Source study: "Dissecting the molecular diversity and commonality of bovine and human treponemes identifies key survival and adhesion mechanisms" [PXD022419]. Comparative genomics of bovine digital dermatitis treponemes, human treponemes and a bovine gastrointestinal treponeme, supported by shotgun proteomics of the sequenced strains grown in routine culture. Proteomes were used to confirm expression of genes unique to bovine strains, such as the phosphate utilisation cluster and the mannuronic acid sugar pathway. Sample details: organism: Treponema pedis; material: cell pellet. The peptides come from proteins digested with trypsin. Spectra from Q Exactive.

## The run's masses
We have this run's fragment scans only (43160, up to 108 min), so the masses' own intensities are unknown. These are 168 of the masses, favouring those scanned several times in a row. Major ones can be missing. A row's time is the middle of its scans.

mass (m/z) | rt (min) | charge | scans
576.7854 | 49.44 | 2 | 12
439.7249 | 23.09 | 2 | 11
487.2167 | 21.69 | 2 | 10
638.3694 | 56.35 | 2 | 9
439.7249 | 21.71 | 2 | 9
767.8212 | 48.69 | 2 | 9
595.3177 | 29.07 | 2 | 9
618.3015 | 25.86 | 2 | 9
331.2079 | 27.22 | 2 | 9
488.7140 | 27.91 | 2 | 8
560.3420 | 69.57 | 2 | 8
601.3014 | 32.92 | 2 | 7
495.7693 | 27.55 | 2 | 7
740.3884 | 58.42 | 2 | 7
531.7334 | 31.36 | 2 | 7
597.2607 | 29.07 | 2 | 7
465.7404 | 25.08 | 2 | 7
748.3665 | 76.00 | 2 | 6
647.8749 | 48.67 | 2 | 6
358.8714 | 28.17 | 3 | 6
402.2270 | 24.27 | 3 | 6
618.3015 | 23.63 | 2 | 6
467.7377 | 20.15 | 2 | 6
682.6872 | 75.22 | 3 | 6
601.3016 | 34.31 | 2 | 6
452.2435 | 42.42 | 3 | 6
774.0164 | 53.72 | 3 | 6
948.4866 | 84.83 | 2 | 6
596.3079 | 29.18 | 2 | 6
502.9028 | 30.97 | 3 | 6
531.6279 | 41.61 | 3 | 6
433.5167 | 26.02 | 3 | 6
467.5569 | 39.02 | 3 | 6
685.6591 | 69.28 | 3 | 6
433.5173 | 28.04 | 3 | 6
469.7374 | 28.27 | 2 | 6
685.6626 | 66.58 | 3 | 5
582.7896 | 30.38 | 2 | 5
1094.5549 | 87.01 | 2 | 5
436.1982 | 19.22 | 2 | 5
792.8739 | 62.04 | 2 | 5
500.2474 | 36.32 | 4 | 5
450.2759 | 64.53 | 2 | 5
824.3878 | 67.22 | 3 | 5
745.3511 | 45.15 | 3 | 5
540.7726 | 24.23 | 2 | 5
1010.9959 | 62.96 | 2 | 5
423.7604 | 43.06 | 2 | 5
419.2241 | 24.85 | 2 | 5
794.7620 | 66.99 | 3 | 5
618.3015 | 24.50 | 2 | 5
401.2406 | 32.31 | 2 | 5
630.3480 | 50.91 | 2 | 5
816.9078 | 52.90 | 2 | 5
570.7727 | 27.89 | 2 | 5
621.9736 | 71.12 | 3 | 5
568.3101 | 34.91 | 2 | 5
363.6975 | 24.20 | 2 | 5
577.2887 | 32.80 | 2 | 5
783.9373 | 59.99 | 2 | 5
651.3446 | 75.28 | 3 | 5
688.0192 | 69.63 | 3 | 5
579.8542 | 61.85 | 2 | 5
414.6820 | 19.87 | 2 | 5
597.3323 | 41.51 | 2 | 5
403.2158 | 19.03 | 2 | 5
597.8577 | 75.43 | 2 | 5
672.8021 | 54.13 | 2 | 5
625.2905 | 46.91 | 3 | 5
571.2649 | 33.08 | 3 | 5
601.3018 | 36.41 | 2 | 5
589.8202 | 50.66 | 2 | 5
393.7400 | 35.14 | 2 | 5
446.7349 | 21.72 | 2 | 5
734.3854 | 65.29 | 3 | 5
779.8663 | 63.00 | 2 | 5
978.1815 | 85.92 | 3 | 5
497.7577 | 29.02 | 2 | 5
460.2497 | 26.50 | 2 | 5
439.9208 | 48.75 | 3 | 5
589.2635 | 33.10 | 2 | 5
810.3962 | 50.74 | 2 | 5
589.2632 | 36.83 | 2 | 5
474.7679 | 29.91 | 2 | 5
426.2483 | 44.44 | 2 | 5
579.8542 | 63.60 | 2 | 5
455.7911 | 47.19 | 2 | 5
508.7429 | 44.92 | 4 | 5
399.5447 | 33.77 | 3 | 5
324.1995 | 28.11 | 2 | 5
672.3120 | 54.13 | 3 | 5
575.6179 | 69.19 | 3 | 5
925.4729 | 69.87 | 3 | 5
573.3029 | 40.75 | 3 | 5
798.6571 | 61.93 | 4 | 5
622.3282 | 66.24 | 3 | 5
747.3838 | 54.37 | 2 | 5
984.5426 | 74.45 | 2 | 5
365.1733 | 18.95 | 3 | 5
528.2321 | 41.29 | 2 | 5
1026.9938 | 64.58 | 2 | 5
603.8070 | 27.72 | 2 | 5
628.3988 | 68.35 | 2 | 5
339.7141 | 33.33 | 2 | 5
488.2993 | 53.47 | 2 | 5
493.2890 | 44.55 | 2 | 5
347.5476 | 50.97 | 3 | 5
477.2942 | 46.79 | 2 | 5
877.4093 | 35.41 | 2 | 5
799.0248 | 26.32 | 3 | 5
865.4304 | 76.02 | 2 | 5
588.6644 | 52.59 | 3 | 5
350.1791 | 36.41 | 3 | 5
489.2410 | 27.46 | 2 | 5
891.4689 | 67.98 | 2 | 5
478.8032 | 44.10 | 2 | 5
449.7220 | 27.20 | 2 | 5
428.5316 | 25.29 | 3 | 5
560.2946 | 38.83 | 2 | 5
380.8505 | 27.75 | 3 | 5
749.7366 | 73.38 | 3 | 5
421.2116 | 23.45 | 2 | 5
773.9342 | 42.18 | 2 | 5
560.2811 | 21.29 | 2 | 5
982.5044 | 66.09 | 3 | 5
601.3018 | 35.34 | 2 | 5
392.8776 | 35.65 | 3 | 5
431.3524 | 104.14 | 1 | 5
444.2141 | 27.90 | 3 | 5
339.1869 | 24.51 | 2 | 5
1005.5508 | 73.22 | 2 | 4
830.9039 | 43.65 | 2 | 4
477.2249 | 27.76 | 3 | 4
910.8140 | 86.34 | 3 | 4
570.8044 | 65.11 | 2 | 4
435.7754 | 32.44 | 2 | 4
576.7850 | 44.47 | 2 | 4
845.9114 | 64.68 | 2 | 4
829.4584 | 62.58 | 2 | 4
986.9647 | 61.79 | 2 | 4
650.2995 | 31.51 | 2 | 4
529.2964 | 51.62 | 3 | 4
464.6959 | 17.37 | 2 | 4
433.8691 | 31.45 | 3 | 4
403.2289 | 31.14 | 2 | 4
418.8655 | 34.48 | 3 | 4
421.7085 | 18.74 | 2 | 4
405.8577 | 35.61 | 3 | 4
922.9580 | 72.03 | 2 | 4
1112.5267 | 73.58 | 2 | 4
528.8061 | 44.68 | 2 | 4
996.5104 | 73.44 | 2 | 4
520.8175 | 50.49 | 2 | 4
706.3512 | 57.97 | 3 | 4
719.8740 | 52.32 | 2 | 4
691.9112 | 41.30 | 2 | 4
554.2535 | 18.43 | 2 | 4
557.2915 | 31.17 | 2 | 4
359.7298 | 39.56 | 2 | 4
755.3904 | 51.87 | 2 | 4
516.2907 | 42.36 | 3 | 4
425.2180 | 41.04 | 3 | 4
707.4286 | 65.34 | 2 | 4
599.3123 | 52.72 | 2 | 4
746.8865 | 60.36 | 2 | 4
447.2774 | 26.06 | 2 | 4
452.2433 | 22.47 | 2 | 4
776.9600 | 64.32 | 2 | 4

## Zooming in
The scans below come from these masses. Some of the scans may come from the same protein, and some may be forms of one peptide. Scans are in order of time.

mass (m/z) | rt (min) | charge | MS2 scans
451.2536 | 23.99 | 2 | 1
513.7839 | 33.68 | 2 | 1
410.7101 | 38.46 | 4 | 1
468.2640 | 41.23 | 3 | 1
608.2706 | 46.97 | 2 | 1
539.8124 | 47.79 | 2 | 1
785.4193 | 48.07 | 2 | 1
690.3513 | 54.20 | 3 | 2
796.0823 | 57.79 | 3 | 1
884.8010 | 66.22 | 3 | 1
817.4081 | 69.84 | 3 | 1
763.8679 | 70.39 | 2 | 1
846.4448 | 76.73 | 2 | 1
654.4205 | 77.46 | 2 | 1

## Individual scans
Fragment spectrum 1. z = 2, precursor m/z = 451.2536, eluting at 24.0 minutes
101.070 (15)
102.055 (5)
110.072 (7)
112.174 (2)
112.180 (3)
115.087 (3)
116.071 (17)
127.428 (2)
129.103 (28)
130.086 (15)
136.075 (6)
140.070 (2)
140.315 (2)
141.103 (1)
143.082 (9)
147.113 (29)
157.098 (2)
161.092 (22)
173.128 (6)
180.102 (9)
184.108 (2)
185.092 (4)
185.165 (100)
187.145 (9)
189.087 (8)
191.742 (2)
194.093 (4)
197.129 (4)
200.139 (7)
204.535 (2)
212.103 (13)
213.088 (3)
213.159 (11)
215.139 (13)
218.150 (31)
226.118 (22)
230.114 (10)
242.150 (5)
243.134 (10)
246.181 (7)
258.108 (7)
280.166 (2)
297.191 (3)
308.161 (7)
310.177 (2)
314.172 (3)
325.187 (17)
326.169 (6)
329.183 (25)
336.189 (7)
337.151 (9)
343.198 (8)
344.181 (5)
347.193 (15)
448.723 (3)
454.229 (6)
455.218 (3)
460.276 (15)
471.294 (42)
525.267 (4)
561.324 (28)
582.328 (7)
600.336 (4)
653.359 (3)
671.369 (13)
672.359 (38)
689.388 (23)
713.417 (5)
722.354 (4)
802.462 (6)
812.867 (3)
Peak annotations:
ion	m/z
immonium Q	101.070
immonium E	102.055
y1-H2O	129.103
y1-NH3	130.086
y1	147.113
a2	161.092
b2	189.087
y2	246.181
y4	471.294
y5-H2O	582.328
y5	600.336
y6	713.417
Possible identities:
1) TSLEPQVK (prob. 98%)
Apparently also in the isolation window: VIQTIEAK (2+, m/z 451.27): b2 213.159, y2 218.150, y3 347.193, y4 460.276, y5 561.324, y6 689.388

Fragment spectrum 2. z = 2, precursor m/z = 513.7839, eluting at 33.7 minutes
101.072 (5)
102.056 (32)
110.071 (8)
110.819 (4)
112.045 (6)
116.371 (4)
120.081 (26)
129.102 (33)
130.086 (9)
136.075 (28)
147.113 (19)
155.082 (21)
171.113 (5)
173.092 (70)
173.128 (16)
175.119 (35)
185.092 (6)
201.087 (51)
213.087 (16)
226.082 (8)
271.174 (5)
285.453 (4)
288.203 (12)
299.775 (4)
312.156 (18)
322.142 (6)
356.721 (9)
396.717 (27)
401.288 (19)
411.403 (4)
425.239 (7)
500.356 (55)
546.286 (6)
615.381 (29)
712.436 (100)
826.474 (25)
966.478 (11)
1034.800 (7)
Peak annotations:
ion	m/z
immonium E	102.056
a2	173.092
y1	175.119
int(PD-CO)	185.092
b2	201.087
int(PD)	213.087
y2-NH3	271.174
y2	288.203
int(PDV)	312.156
y6 2+	356.721
y3	401.288
int(PDVI)	425.239
y4	500.356
y5	615.381
y6	712.436
y7	826.474
Possible identities:
1) AENPDVILR (prob. 99%)

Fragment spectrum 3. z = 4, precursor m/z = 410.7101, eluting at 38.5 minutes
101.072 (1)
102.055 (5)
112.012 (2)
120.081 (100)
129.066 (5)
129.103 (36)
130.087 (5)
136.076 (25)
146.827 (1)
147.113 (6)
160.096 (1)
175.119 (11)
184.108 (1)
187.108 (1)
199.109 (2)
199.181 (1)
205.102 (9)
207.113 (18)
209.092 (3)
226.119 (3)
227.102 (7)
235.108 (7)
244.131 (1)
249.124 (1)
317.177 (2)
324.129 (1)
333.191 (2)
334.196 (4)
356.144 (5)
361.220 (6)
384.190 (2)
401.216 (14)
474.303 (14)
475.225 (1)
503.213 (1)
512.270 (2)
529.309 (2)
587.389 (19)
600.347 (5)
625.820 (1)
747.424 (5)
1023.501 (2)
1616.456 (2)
Peak annotations:
ion	m/z
immonium E	102.055
immonium F	120.081
y1	175.119
int(PE-CO)	199.109
int(PE-H2O)	209.092
int(PE)	227.102
a2	235.108
int(DK)	244.131
int(PEE)	356.144
y3-NH3	384.190
y3	401.216
int(PEEF)	503.213
y8 2+	512.270
y4	529.309
y5	600.347
y6	747.424
Possible identities:
1) FDKPEEFFAKPER (prob. 95%)

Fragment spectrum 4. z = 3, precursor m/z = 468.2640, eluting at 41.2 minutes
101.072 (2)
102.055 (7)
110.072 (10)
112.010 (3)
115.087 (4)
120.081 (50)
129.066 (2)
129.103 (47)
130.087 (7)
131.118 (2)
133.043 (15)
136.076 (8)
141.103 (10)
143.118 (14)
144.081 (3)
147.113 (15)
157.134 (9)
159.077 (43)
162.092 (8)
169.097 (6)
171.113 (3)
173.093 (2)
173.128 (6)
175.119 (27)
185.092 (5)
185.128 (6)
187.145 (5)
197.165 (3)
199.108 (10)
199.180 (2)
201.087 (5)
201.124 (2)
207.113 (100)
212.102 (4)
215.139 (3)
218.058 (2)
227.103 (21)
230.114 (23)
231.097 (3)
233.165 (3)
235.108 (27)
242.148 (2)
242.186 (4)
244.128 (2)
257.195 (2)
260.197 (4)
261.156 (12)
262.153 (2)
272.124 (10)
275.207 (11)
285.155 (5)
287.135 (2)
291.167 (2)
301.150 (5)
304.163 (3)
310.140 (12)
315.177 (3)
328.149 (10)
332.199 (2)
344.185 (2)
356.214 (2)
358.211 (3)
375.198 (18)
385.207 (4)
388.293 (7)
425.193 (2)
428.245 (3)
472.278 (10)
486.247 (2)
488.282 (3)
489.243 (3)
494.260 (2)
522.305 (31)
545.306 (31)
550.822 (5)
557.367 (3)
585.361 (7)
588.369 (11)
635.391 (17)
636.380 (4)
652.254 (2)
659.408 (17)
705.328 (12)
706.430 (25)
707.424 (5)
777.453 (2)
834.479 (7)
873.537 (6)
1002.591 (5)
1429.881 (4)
Peak annotations:
ion	m/z
immonium E	102.055
immonium C(cam)	133.043
y1	175.119
y2-NH3	287.135
y2	304.163
y3	375.198
b4	472.278
y4	488.282
y5	545.306
a5	557.367
b5	585.361
y6	705.328
Possible identities:
1) KTEILLC(+57.02)GIAER (prob. 90%)

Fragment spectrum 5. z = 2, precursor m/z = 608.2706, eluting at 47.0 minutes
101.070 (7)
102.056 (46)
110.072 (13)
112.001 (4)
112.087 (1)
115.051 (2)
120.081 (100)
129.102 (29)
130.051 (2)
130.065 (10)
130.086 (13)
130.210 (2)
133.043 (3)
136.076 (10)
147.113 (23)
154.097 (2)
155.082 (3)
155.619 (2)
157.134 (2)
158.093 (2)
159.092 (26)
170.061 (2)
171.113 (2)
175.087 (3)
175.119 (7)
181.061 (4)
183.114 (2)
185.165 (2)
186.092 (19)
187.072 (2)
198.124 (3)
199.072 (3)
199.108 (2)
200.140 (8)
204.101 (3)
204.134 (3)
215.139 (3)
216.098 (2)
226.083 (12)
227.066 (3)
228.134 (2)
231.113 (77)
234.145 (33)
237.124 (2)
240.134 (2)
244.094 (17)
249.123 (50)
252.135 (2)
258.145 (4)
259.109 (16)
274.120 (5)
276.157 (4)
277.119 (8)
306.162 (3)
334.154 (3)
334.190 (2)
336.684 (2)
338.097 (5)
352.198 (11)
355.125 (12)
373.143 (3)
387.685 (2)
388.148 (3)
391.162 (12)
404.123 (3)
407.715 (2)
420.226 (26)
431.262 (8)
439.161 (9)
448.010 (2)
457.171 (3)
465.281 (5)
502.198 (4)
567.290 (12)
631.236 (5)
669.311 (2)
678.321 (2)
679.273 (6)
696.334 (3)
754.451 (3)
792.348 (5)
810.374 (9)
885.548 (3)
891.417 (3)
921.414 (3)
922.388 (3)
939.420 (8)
Peak annotations:
ion	m/z
a1	102.056
immonium F	120.081
y1-H2O	129.102
y1-NH3	130.086
y1	147.113
immonium W	159.092
int(EN-CO)	216.098
int(EN-H2O)	226.083
y2	234.145
int(EN)	244.094
a2	249.123
b2-H2O	259.109
int(WS)	274.120
b2	277.119
int(FW-CO)	306.162
int(FW)	334.154
b3-H2O	388.148
int(FEN)	391.162
y3	420.226
b4-H2O	502.198
y4	567.290
b5-H2O	631.236
y5-H2O	678.321
y5	696.334
y6	810.374
y7-H2O	921.414
y7-NH3	922.388
y7	939.420
Possible identities:
1) EFENEFWSK (prob. 99%)

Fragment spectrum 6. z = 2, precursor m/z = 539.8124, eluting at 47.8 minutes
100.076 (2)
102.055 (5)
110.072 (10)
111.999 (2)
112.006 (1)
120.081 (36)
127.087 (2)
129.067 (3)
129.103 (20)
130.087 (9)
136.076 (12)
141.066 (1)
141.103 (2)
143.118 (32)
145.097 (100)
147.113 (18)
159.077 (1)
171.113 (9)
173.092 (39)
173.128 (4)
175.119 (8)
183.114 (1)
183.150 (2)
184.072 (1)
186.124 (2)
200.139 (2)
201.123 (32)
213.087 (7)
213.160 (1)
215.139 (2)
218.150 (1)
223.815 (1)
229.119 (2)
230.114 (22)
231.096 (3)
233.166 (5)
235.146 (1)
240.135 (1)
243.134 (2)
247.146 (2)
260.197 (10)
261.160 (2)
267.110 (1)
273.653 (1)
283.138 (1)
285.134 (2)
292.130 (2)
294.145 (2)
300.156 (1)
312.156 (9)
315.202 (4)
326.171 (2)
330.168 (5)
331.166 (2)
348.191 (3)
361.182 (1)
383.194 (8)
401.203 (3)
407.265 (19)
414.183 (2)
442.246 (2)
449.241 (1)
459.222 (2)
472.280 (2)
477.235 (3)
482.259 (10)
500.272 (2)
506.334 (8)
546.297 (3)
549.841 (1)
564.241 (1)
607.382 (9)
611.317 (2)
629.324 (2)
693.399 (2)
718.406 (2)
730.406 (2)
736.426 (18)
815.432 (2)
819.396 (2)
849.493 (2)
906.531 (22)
Peak annotations:
ion	m/z
immonium E	102.055
immonium F	120.081
int(AG)	129.067
y1-H2O	129.103
y1-NH3	130.087
int(GI-CO)	143.118
a2	145.097
y1	147.113
int(GI)	171.113
b2	173.092
int(TV-CO)	173.128
int(TV-H2O)	183.114
int(TV)	201.123
int(ET-H2O)	213.087
int(IE-CO)	215.139
b3	230.114
int(ET)	231.096
int(FL-CO)	233.166
int(IE)	243.134
int(VF)	247.146
y2	260.197
int(FL)	261.160
int(GIE)	300.156
int(ETV-H2O)	312.156
int(ETV)	330.168
int(TVF)	348.191
int(GIET)	401.203
y3	407.265
int(ETVF)	477.235
y4	506.334
y5	607.382
y6	736.426
y8	906.531
Possible identities:
1) TAGIETVFLK (prob. 99%)

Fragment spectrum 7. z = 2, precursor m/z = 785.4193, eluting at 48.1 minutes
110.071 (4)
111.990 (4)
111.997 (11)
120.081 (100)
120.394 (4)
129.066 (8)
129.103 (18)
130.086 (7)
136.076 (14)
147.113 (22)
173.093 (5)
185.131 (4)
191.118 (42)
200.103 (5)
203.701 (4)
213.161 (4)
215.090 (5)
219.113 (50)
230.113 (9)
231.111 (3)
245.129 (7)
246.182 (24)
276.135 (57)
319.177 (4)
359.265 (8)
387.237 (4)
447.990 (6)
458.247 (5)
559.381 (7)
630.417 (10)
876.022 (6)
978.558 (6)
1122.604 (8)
Peak annotations:
ion	m/z
immonium F	120.081
int(AG)	129.066
y1-H2O	129.103
y1-NH3	130.086
immonium Y	136.076
y1	147.113
int(AT)	173.093
a2	191.118
int(AGA)	200.103
int(IV)	213.161
b2	219.113
int(GAT)	230.113
y2	246.182
b3	276.135
y3	359.265
y5	559.381
y6	630.417
y9	978.558
y11	1122.604
Possible identities:
1) FAGATGSYNAASLIVK (prob. 99%)

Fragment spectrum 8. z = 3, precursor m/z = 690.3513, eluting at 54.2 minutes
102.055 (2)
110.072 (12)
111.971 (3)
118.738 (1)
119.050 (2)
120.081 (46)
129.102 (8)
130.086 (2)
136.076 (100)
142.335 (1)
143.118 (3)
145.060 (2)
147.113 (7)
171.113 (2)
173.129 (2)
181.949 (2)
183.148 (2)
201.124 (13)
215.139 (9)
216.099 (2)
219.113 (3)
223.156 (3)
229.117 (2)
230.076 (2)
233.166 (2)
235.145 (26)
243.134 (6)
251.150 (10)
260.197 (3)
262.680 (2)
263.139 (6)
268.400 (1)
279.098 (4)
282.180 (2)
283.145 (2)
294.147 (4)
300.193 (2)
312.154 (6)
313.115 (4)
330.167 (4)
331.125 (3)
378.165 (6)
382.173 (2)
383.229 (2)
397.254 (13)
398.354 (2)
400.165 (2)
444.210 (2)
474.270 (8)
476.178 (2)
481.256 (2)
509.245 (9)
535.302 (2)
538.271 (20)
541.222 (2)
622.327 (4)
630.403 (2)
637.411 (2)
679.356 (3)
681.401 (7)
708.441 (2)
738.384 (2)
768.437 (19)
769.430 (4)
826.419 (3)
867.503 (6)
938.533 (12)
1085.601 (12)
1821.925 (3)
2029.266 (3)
Peak annotations:
ion	m/z
immonium H	110.072
immonium F	120.081
y1-H2O	129.102
y1-NH3	130.086
immonium Y	136.076
int(AV-CO)	143.118
int(SG)	145.060
y1	147.113
int(AV)	171.113
int(DL-CO)	201.124
int(NT)	216.099
int(FA)	219.113
int(IH-CO)	223.156
int(DL)	229.117
int(DN)	230.076
a2	235.145
int(IH)	251.150
y2	260.197
b2	263.139
int(YD)	279.098
int(DNT-H2O)	313.115
int(DNT)	331.125
b3	378.165
int(YFA)	382.173
y3	397.254
int(LDNT)	444.210
y6	681.401
y7	768.437
y8	867.503
y9	938.533
y10	1085.601
Possible identities:
1) VYDLDNTYFAVSGNIHIK (prob. 99%)

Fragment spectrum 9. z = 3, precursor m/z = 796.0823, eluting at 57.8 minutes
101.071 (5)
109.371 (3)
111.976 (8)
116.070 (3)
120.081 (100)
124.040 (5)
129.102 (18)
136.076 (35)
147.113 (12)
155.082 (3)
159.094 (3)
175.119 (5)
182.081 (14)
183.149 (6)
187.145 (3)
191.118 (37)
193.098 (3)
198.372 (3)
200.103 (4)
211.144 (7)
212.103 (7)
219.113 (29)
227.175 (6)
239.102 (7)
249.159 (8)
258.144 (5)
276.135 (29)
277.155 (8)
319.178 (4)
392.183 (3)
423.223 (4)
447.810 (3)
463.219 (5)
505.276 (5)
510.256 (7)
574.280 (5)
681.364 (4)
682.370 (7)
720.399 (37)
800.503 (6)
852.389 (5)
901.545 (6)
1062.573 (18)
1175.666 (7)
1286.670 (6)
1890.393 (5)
Against scan 7, this peptide measures about 816.40 Da heavier. Recurring here: that scan's b2, b3 and y1. Shifted by that mass: scan 7's y3 to 1175.666 (y10 here).
Peak annotations:
ion	m/z
immonium F	120.081
y1-H2O	129.102
immonium Y	136.076
y1	147.113
int(PL-CO)	183.149
a2	191.118
int(AGA)	200.103
int(PL)	211.144
b2	219.113
int(LI)	227.175
y2-H2O	258.144
b3	276.135
y3	423.223
y4	510.256
y6	720.399
y10	1175.666
Possible identities:
1) FAGATGSYNAASLIVKDPLSFEK (prob. 90%)

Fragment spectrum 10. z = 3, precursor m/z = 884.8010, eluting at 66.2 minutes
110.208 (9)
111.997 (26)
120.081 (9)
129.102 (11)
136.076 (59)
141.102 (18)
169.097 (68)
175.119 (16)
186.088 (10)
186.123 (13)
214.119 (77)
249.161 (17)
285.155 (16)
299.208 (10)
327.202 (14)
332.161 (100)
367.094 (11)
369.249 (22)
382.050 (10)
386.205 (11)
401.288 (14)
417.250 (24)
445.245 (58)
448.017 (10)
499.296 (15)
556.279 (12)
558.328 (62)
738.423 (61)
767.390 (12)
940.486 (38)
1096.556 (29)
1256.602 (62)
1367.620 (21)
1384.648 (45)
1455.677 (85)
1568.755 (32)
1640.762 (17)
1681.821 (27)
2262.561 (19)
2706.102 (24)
Peak annotations:
ion	m/z
immonium Y	136.076
int(PA-CO)	141.102
int(PA)	169.097
y1	175.119
a3	186.123
b3	214.119
a4	299.208
b4	327.202
int(PAY)	332.161
y3	401.288
int(PAYI)	445.245
int(PAYIL)	558.328
y6	738.423
y8	940.486
y10	1096.556
y11	1256.602
y12-NH3	1367.620
y12	1384.648
y13	1455.677
y14	1568.755
Possible identities:
1) GGVLAEPAYILLAQC(+57.02)GVSDAHEIIR (prob. 90%)

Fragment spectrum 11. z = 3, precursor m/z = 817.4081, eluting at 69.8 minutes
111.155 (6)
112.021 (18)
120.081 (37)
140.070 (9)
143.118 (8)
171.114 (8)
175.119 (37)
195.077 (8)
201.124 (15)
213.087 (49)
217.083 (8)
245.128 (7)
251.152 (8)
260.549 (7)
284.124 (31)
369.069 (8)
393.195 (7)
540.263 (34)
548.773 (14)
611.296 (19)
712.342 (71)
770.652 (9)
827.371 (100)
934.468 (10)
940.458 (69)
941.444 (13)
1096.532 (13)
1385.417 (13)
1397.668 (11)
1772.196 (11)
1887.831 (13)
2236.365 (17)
Peak annotations:
ion	m/z
immonium F	120.081
int(LG-CO)	143.118
int(LG)	171.114
y1	175.119
b2-H2O	213.087
int(DT)	217.083
int(PF)	245.128
int(HL)	251.152
b3-H2O	284.124
y3	393.195
y4	540.263
y5	611.296
y6	712.342
y7	827.371
b9-H2O	934.468
y8	940.458
b14	1397.668
Possible identities:
1) ETAPFVHLGATSADILDTAFSMR (prob. 90%)

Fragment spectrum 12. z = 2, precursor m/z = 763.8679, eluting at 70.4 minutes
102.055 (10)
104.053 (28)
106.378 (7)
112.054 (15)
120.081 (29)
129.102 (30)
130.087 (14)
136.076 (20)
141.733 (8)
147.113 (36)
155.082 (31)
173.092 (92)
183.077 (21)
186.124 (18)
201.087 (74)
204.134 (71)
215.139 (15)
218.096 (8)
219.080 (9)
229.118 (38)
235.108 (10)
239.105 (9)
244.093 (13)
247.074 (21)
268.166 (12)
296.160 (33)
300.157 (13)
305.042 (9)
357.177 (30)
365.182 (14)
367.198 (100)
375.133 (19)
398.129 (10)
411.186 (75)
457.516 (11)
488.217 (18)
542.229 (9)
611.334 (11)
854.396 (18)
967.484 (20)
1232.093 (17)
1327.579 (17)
Peak annotations:
ion	m/z
a1	102.055
immonium M	104.053
y1-H2O	129.102
y1-NH3	130.087
immonium Y	136.076
y1	147.113
a2	173.092
b2-H2O	183.077
y2-H2O	186.124
b2	201.087
y2	204.134
int(DM-CO)	219.080
int(LD)	229.118
int(EN)	244.093
int(DM)	247.074
b3-H2O	296.160
int(ALD)	300.157
int(LEN)	357.177
y3	367.198
int(ENM)	375.133
b4-H2O	411.186
int(MLEN)	488.217
b5-H2O	542.229
y8	967.484
Possible identities:
1) EALDMLENMIYGK (prob. 99%)

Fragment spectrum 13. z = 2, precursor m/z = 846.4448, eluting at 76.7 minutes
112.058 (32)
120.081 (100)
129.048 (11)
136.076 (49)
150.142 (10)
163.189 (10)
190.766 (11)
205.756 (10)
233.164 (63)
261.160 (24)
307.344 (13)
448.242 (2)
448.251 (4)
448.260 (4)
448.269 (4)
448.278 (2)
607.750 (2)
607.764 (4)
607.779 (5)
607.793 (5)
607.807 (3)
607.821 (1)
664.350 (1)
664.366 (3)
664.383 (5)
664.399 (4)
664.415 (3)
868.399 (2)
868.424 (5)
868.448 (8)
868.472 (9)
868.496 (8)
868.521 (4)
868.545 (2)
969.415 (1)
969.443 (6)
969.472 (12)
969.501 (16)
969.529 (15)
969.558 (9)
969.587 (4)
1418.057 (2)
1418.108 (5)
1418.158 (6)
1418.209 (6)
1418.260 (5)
Peak annotations:
ion	m/z
immonium F	120.081
immonium Y	136.076
a2	233.164
b2	261.160
y6	664.383
y8	868.472
y9	969.529
Possible identities:
1) FIADYLTGFGLAFTR (prob. 90%)

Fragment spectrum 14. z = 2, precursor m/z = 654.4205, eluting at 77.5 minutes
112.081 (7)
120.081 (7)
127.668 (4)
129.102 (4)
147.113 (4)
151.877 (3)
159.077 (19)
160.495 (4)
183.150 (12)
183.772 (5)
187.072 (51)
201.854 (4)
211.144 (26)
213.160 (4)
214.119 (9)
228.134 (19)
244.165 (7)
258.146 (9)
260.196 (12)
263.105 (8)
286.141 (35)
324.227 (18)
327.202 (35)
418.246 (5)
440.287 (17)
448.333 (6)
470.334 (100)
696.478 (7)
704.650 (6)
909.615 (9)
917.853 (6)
Peak annotations:
ion	m/z
y1-H2O	129.102
y1	147.113
a2	159.077
int(IP-CO)	183.150
b2	187.072
int(IP)	211.144
int(VI)	213.160
int(NV)	214.119
int(IN)	228.134
a3	258.146
y2	260.196
b3	286.141
int(LIP)	324.227
int(VIN)	327.202
int(INVL)	440.287
y4	470.334
y8	909.615
Possible identities:
1) DAVINVLIPLLK (prob. 99%)

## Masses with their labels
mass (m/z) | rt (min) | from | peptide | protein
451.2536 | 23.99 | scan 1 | TSLEPQVK | Iron compound ABC transporter periplasmic iron compound-binding protein (S5ZNI2)
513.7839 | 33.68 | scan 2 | AENPDVILR | Iron compound ABC transporter periplasmic iron compound-binding protein (S5ZNI2)
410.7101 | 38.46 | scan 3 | FDKPEEFFAKPER | Adenylosuccinate lyase (S6A0M5)
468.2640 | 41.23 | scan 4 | KTEILLC(+57.02)GIAER | Adenylosuccinate lyase (S6A0M5)
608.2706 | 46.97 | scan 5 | EFENEFWSK | Iron compound ABC transporter periplasmic iron compound-binding protein (S5ZNI2)
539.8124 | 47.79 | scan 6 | TAGIETVFLK | Iron compound ABC transporter periplasmic iron compound-binding protein (S5ZNI2)
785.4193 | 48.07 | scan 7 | FAGATGSYNAASLIVK | Adenylosuccinate lyase (S6A0M5)
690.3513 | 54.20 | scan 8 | VYDLDNTYFAVSGNIHIK | Iron compound ABC transporter periplasmic iron compound-binding protein (S5ZNI2)
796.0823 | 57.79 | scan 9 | FAGATGSYNAASLIVKDPLSFEK | Adenylosuccinate lyase (S6A0M5)
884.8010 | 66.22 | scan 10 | GGVLAEPAYILLAQC(+57.02)GVSDAHEIIR | Adenylosuccinate lyase (S6A0M5)
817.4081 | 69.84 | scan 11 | ETAPFVHLGATSADILDTAFSMR | Adenylosuccinate lyase (S6A0M5)
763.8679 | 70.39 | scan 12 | EALDMLENMIYGK | Iron compound ABC transporter periplasmic iron compound-binding protein (S5ZNI2)
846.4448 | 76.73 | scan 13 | FIADYLTGFGLAFTR | Adenylosuccinate lyase (S6A0M5)
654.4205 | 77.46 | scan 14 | DAVINVLIPLLK | Adenylosuccinate lyase (S6A0M5)

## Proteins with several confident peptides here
- Scans 1, 2, 5, 6, 8 and 12: 6 peptides of Iron compound ABC transporter periplasmic iron compound-binding protein (TPE_1650, S5ZNI2, Treponema pedis). These scans cover residues 143-160, 260-268, 284-292 and 301-331 of its 331 residues.
- Scans 3, 4, 7, 9, 10, 11, 13 and 14: 8 peptides of Adenylosuccinate lyase (TPE_1779, S6A0M5, Treponema pedis). These scans cover residues 110-132, 135-158, 207-229, 344-358, 386-410 and 446-458 of its 478 residues.